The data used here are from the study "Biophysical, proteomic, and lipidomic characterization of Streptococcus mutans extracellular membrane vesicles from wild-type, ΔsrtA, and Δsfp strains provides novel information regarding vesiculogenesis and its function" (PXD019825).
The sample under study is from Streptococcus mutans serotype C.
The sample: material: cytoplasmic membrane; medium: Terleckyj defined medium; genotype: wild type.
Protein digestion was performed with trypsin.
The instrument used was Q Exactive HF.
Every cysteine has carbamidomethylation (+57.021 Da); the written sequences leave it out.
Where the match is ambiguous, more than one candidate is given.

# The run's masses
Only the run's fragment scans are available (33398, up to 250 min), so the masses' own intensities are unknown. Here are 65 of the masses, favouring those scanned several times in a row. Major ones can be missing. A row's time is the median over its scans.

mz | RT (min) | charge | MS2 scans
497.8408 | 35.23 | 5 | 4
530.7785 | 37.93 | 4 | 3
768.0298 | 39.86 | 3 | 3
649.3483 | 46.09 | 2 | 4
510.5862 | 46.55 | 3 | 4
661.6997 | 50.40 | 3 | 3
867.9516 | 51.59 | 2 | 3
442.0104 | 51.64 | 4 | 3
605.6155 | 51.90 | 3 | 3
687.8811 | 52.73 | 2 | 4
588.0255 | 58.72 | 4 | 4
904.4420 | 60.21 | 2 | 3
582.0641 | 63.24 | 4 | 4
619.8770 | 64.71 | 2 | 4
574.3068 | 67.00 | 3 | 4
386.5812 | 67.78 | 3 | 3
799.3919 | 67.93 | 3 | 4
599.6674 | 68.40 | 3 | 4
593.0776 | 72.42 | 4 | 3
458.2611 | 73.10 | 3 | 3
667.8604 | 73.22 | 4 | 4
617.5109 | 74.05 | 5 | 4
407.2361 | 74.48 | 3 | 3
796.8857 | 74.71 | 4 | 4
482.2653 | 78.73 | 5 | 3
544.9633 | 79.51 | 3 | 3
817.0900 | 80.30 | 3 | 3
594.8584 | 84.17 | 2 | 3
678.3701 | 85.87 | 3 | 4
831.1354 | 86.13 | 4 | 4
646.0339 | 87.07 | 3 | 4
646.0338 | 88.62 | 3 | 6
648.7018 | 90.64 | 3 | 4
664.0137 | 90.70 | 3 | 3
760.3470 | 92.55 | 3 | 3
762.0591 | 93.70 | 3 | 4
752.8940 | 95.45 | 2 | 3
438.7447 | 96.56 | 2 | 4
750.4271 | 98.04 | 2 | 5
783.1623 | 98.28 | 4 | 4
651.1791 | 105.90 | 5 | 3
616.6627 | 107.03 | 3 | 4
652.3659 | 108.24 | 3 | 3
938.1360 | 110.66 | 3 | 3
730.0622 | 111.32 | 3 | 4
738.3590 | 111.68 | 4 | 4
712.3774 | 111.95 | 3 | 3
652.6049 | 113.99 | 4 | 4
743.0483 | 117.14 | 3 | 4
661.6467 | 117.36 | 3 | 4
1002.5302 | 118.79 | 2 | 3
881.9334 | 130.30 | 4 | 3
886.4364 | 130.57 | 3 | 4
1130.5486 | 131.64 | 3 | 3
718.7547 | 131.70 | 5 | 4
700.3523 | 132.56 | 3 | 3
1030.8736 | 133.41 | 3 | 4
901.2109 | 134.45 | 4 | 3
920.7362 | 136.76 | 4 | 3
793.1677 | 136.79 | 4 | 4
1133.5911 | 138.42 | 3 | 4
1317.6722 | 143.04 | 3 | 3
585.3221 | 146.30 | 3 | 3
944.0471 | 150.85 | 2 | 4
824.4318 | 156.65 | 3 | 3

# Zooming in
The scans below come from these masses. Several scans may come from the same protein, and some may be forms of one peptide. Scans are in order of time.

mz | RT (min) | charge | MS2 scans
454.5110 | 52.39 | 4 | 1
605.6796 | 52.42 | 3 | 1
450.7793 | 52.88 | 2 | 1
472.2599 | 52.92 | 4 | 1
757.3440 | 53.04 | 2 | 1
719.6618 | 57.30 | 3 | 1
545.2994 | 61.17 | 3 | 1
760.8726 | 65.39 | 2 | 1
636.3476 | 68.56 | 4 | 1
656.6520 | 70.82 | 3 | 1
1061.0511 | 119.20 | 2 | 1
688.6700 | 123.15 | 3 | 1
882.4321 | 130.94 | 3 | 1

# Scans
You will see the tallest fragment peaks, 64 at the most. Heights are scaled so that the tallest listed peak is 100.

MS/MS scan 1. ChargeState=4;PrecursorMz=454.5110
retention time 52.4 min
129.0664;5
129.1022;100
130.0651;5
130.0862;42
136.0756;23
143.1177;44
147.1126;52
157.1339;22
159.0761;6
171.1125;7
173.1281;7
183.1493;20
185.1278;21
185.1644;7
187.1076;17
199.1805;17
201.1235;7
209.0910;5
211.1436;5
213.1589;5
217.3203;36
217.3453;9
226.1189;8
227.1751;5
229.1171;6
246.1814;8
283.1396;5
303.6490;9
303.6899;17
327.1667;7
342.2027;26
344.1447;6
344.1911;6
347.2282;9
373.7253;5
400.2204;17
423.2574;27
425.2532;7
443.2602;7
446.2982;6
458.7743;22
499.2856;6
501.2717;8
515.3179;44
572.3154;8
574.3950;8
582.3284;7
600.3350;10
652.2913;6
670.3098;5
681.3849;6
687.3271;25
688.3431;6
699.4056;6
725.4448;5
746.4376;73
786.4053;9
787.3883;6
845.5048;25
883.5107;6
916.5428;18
Labelled peaks:
- y1, 147.1126
- y2, 246.1814
- y3, 347.2282
- y4, 446.2982
- y5, 574.3950
- y7, 746.4376
- y7++, 373.7253
- y8, 845.5048
- y8++, 423.2574
- y9, 916.5428
- y9++, 458.7743
- y10++, 515.3179
- b3, 344.1911
- b4, 443.2602
- b6, 687.3271
- b7, 786.4053
- y1-H2O, 129.1022
- y1-NH3, 130.0862
- b3-NH3, 327.1667
- b4-H2O, 425.2532
- b6-NH3, 670.3098
- internal AV-CO, 143.1177
- internal LA-CO, 157.1339
- internal AV, 171.1125
- internal VT-CO, 173.1281
- internal LA, 185.1278
- internal VL-CO, 185.1644
- internal VT, 201.1235
- internal VL, 213.1589
- internal VE, 229.1171
- internal VED, 344.1447
- internal VGDK, 400.2204
Shortlist:
1. TNKVEDVLAVGDKVTVK (99%)
Protein: Polyribonucleotide nucleotidyltransferase (pnp, Q8DWB2)

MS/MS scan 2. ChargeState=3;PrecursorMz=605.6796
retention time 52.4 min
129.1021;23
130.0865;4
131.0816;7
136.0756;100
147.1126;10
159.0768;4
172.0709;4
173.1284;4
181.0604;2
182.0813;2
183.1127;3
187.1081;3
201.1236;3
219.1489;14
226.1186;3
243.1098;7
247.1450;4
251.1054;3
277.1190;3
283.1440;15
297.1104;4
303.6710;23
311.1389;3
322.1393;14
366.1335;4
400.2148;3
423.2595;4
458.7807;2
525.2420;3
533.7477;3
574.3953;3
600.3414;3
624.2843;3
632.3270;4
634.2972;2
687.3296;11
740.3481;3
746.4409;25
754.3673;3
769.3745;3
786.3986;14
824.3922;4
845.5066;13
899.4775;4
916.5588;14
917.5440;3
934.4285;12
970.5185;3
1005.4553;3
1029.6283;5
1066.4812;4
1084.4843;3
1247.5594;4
The same neutral mass as scan 1, in a different charge state and at about the same time. Shared peaks include scan 1's b6, b7, y1, y5, y7, y8, y8++ and y9++.
Labelled peaks:
- y1, 147.1126
- y5, 574.3953
- y7, 746.4409
- y8, 845.5066
- y8++, 423.2595
- y9++, 458.7807
- y10, 1029.6283
- b6, 687.3296
- b7, 786.3986
- b8, 899.4775
- b9, 970.5185
- y1-H2O, 129.1021
- y1-NH3, 130.0865
- b7-NH3, 769.3745
Shortlist:
1. TNKVEDVLAVGDKVTVK (90%)
Protein: Polyribonucleotide nucleotidyltransferase (pnp, Q8DWB2)
Further peaks fit a co-eluting peptide: TGYFVGNAAGHSDKLDY (3+), giving b2 159.0768, y1 182.0813, y2 297.1104, b3 322.1393, y6 740.3481, y8 934.4285, y12 1247.5594

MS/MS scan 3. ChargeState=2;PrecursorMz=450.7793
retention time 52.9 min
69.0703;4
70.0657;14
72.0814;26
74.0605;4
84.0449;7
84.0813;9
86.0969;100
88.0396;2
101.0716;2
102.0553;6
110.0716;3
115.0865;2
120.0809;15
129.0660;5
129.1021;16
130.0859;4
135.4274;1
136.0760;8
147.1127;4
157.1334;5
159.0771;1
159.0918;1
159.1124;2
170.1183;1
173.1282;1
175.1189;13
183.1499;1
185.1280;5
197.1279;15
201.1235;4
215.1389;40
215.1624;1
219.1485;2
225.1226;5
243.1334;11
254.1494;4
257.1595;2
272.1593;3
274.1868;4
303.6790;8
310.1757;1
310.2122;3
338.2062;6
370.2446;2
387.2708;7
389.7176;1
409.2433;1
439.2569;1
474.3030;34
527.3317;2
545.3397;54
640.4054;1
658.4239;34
Labelled peaks:
- y1, 175.1189
- y2, 274.1868
- y3, 387.2708
- y4, 474.3030
- y5, 545.3397
- y6, 658.4239
- b2, 243.1334
- y2-NH3, 257.1595
- y3-NH3, 370.2446
- y5-H2O, 527.3317
- b2-H2O, 225.1226
- b3-H2O, 338.2062
- b4-H2O, 409.2433
- a1, 102.0553
- a2, 215.1389
- internal IA-CO, 157.1334
- internal AS, 159.0771
- internal SL-CO, 173.1282
- internal IA, 185.1280
- internal SL, 201.1235
- internal IAS-H2O, 254.1494
- internal IAS, 272.1593
- imm V, 72.0814
- imm E-H2O, 84.0449
- imm L/I, 86.0969
Shortlist:
1. EIIASLVR (99%)
Protein: Polyribonucleotide nucleotidyltransferase (pnp, Q8DWB2)

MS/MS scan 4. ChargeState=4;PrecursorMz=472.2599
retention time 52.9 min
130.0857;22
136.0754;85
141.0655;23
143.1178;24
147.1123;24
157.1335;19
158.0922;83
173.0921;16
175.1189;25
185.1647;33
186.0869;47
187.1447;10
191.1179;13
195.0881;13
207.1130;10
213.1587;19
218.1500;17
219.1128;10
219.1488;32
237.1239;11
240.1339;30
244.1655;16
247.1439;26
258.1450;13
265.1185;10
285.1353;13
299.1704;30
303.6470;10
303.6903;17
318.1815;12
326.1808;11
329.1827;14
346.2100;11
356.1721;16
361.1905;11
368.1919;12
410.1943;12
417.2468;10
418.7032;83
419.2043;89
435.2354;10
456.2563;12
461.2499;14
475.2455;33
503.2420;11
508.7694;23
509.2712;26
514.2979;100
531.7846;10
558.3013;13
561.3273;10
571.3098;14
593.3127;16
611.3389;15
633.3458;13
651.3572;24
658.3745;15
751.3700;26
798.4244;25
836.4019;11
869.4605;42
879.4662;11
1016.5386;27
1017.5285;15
Labelled peaks: no ion series assigned
Shortlist: no reliable match
Seems to contain ions of: NAIVFAFHPAAQK (3+), giving y1 147.1123, b2 186.0869, b3 299.1704, y3 346.2100, y4 417.2468, y5 514.2979, y6 651.3572, y7 798.4244, y8 869.4605

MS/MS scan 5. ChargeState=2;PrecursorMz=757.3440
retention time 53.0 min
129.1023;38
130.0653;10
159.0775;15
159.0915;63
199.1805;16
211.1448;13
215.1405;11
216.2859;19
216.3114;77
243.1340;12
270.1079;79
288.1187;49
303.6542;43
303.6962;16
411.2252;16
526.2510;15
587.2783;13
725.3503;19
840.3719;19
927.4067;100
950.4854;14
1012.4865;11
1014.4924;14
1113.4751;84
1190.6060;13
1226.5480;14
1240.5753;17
Labelled peaks:
- y3, 411.2252
- y4, 526.2510
- y6, 725.3503
- y7, 840.3719
- y8, 927.4067
- y9, 1113.4751
- y10, 1226.5480
- b2, 159.0775
- b3, 288.1187
- b5, 587.2783
- y1-H2O, 129.1023
- b3-H2O, 270.1079
- internal EL-CO, 215.1405
- internal EL, 243.1340
- imm W, 159.0915
Shortlist:
1. ASELWSDQADTYK (99%)
Protein: Glucanase (SMU_1432c, Q8CVC4)

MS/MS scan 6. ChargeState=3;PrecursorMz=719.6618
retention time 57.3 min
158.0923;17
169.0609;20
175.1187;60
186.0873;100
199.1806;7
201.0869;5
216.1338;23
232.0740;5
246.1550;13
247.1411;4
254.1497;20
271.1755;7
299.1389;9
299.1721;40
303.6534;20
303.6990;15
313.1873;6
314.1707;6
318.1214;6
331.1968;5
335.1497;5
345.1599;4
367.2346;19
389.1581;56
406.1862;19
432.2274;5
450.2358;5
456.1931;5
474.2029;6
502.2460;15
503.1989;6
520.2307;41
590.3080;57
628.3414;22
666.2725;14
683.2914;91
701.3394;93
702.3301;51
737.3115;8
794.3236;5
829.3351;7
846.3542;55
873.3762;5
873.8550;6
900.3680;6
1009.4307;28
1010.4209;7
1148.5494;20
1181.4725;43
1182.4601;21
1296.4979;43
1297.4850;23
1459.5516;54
Labelled peaks:
- y1, 175.1187
- y2, 335.1497
- y3, 406.1862
- y4, 520.2307
- y5, 683.2914
- y6, 846.3542
- y7, 1009.4307
- y9, 1181.4725
- y10, 1296.4979
- y11, 1459.5516
- y12++, 794.3236
- y14++, 873.3762
- b2, 186.0873
- b3, 299.1721
- b11, 1148.5494
- y2-NH3, 318.1214
- y3-NH3, 389.1581
- y4-NH3, 503.1989
- y5-NH3, 666.2725
- y6-NH3, 829.3351
- b2-NH3, 169.0609
- a2, 158.0923
- a3, 271.1755
- internal SK, 216.1338
- internal AC, 232.0740
- internal ASKY, 450.2358
Shortlist:
1. ANLIASKYDGDYYYNACR (99%)
Protein: Glucanase (SMU_1432c, Q8CVC4)

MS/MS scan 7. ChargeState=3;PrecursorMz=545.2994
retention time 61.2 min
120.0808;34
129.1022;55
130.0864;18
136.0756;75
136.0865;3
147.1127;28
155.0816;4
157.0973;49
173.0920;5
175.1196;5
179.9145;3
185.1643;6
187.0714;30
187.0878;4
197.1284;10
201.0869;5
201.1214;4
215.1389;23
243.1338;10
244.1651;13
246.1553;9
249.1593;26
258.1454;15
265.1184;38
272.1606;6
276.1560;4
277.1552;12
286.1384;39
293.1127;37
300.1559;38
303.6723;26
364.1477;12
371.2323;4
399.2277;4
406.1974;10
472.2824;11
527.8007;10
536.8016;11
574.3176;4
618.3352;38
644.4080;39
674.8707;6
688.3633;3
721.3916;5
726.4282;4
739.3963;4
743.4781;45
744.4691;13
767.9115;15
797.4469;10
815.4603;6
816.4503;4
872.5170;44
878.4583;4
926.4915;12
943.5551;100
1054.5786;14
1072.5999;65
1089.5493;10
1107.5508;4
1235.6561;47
Labelled peaks:
- y1, 147.1127
- y2, 276.1560
- y5, 644.4080
- y6, 743.4781
- y7, 872.5170
- y8, 943.5551
- y8++, 472.2824
- y9, 1072.5999
- y9++, 536.8016
- y10, 1235.6561
- y10++, 618.3352
- y11++, 674.8707
- y12++, 739.3963
- y13++, 767.9115
- b2, 157.0973
- b3, 286.1384
- b4, 399.2277
- b10, 1089.5493
- y1-NH3, 130.0864
- y3-H2O, 371.2323
- y9-H2O, 1054.5786
- y9-H2O++, 527.8007
- a2, 129.1022
- a3, 258.1454
- internal EA-CO, 173.0920
- internal GE, 187.0714
- internal EA, 201.0869
- internal EI-CO, 215.1389
- internal EI, 243.1338
- internal IY-CO, 249.1593
- internal YE-CO, 265.1184
- internal IY, 277.1552
- internal YE, 293.1127
- internal GEI, 300.1559
- internal YEA, 364.1477
- internal EIY, 406.1974
- imm Y, 136.0756
Shortlist:
1. VGEIYEAEVVRIEK (99%)
Protein: Polyribonucleotide nucleotidyltransferase (pnp, Q8DWB2)

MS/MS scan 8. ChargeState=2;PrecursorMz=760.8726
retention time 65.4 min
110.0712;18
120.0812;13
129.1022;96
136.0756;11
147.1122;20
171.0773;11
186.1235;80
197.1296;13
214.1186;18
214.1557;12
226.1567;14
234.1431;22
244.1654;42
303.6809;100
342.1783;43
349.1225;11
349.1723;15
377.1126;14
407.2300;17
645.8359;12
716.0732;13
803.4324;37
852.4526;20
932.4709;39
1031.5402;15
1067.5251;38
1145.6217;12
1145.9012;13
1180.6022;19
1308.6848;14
Labelled peaks: no ion series assigned
Shortlist: no peptide assigned

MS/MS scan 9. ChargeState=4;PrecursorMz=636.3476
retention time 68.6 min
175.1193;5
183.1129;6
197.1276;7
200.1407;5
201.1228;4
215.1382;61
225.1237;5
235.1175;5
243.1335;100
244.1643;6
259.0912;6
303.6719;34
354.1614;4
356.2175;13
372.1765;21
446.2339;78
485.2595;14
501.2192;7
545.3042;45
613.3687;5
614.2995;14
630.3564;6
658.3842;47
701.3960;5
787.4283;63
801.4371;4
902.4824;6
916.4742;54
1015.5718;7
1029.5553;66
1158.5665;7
Labelled peaks: no ion series assigned
Shortlist: unidentified

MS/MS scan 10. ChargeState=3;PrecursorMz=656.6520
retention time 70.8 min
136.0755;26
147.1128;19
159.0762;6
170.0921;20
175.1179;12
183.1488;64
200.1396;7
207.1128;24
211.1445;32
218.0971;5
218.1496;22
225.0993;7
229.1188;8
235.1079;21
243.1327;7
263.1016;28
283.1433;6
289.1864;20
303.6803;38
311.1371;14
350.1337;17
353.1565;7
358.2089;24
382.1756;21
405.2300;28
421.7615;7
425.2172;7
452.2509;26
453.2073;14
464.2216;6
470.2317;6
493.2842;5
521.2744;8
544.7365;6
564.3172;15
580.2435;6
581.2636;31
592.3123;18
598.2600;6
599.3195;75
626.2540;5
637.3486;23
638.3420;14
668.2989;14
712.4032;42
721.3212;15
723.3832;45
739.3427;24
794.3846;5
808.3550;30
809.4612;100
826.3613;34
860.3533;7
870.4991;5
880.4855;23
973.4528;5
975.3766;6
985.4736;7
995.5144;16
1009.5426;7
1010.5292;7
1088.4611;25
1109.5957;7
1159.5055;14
Labelled peaks:
- y1, 147.1128
- y2, 218.1496
- y3, 289.1864
- y4, 452.2509
- y5, 599.3195
- y6, 712.4032
- y7, 809.4612
- y7++, 405.2300
- y8, 880.4855
- y9, 995.5144
- b2, 229.1188
- b4, 453.2073
- b5, 581.2636
- b6, 668.2989
- b7, 739.3427
- b8, 826.3613
- b9, 973.4528
- b10, 1088.4611
- b10++, 544.7365
- b11, 1159.5055
- b11++, 580.2435
- y2-H2O, 200.1396
- b7-H2O, 721.3212
- b8-H2O, 808.3550
- a4, 425.2172
- internal SA, 159.0762
- internal PI-CO, 183.1488
- internal SF-CO, 207.1128
- internal PI, 211.1445
- internal SH, 225.0993
- internal SF, 235.1079
- internal FD, 263.1016
- internal FY-CO, 283.1433
- internal FY, 311.1371
- internal SFD, 350.1337
- internal SHQ, 353.1565
- internal PIF, 358.2089
- internal FYA, 382.1756
- internal PIFY, 521.2744
- internal PIFYA, 592.3123
- imm Y, 136.0755
Shortlist:
1. LDSHQSASFDAPIFYAAK (99%)
Protein: Glucanase (SMU_1432c, Q8CVC4)

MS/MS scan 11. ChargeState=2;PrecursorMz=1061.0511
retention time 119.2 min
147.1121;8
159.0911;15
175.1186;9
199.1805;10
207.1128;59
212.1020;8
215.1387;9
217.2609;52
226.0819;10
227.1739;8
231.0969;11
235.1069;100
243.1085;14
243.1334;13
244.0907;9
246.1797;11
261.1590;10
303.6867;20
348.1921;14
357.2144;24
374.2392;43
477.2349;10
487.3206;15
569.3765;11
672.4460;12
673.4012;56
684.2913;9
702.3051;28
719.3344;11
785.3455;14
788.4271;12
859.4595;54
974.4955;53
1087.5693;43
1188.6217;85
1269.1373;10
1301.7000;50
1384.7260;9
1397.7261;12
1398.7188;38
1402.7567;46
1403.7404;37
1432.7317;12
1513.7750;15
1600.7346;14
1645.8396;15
Labelled peaks:
- y1, 147.1121
- y2, 246.1797
- y3, 374.2392
- y4, 487.3206
- y5, 673.4012
- y6, 788.4271
- y7, 859.4595
- y8, 974.4955
- y9, 1087.5693
- y10, 1188.6217
- y11, 1301.7000
- y12, 1402.7567
- b2, 235.1069
- b3, 348.1921
- b4, 477.2349
- b6, 719.3344
- y3-NH3, 357.2144
- y12-H2O, 1384.7260
- y13-NH3, 1513.7750
- b6-NH3, 702.3051
- a2, 207.1128
- internal TL, 215.1387
- internal EN-H2O, 226.0819
- internal NQ, 243.1085
- internal LE, 243.1334
- internal EN, 244.0907
- internal FL, 261.1590
- imm W, 159.0911
Shortlist:
1. SFLENQTLTLDADWLQVK (99%)
Protein: Uncharacterized protein (SMU_794, Q8DUU9)

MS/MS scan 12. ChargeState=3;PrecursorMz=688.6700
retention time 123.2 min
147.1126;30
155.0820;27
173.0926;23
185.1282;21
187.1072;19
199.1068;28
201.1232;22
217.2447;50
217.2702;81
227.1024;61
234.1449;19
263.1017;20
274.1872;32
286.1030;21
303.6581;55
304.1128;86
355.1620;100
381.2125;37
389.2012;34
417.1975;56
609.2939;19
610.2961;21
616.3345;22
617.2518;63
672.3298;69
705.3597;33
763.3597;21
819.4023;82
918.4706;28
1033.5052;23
Labelled peaks:
- y1, 147.1126
- y2, 234.1449
- y3, 381.2125
- y5, 672.3298
- y6, 819.4023
- y7, 918.4706
- y8, 1033.5052
- b3, 304.1128
- b4, 417.1975
- b3-H2O, 286.1030
- a4, 389.2012
- internal PEQ, 355.1620
- internal PEQFD, 617.2518
Shortlist:
1. TSDILPEQFDVFYQFSK (99%)
Protein: Glucanase (SMU_1432c, Q8CVC4)

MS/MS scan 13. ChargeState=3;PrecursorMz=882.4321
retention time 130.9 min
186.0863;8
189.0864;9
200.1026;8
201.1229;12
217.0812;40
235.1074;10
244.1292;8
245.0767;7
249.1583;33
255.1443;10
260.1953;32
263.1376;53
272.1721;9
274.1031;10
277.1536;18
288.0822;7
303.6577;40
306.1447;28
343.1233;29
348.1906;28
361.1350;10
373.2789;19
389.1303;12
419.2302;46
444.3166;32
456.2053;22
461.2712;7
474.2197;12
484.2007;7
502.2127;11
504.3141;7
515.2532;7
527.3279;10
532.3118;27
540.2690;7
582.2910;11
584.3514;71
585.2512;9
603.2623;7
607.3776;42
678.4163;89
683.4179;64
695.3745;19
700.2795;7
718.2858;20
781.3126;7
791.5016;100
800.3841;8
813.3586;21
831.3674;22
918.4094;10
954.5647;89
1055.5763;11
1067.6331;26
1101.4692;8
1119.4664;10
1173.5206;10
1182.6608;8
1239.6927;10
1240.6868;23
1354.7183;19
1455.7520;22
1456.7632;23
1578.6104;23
Labelled peaks:
- y2, 260.1953
- y3, 373.2789
- y4, 444.3166
- y5, 607.3776
- y6, 678.4163
- y7, 791.5016
- y8, 954.5647
- y9, 1067.6331
- y10, 1182.6608
- y11, 1239.6927
- y12, 1354.7183
- y13, 1455.7520
- b2, 217.0812
- b3, 274.1031
- b4, 361.1350
- b5, 474.2197
- b6, 603.2623
- b7, 718.2858
- b8, 831.3674
- b9, 918.4094
- b11, 1119.4664
- b16, 1578.6104
- b4-H2O, 343.1233
- b5-H2O, 456.2053
- b6-H2O, 585.2512
- b7-H2O, 700.2795
- b8-H2O, 813.3586
- b11-H2O, 1101.4692
- a2, 189.0864
- internal SI, 201.1229
- internal AY, 235.1074
- internal ED, 245.0767
- internal LY-CO, 249.1583
- internal LY, 277.1536
- internal DGD, 288.0822
- internal AYA, 306.1447
- internal YIA, 348.1906
- internal TDGD, 389.1303
- internal IAYA, 419.2302
- internal LYIA, 461.2712
- y13 iso1, 1456.7632
Shortlist:
1. TDGSIEDLSNSATDGDLYIAYALIK (99%)
Protein: Glucanase (SMU_1432c, Q8CVC4)

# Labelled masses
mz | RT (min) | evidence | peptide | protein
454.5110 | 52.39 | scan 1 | TNKVEDVLAVGDKVTVK | pnp
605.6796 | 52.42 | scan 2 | TNKVEDVLAVGDKVTVK | pnp
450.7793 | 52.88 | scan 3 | EIIASLVR | pnp
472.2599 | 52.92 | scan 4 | unlabelled | -
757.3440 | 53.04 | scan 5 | ASELWSDQADTYK | Glucanase (Q8CVC4)
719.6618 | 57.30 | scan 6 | ANLIASKYDGDYYYNACR | Glucanase (Q8CVC4)
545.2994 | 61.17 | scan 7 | VGEIYEAEVVRIEK | pnp
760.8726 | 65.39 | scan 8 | unlabelled | -
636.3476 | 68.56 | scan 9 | unlabelled | -
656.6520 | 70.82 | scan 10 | LDSHQSASFDAPIFYAAK | Glucanase (Q8CVC4)
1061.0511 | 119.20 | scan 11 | SFLENQTLTLDADWLQVK | Uncharacterized protein (Q8DUU9)
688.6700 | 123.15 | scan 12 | TSDILPEQFDVFYQFSK | Glucanase (Q8CVC4)
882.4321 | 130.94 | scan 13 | TDGSIEDLSNSATDGDLYIAYALIK | Glucanase (Q8CVC4)

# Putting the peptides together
- Scans 1, 2, 3 and 7: 3 peptides of Polyribonucleotide nucleotidyltransferase (pnp, Q8DWB2). These scans cover residues 613-620, 624-637 and 662-678 of its 730 residues.
- Scans 5, 6, 10, 12 and 13: 5 peptides of Glucanase (SMU_1432c, Q8CVC4). These scans cover residues 44-81, 121-137, 181-198 and 239-256 of its 295 residues.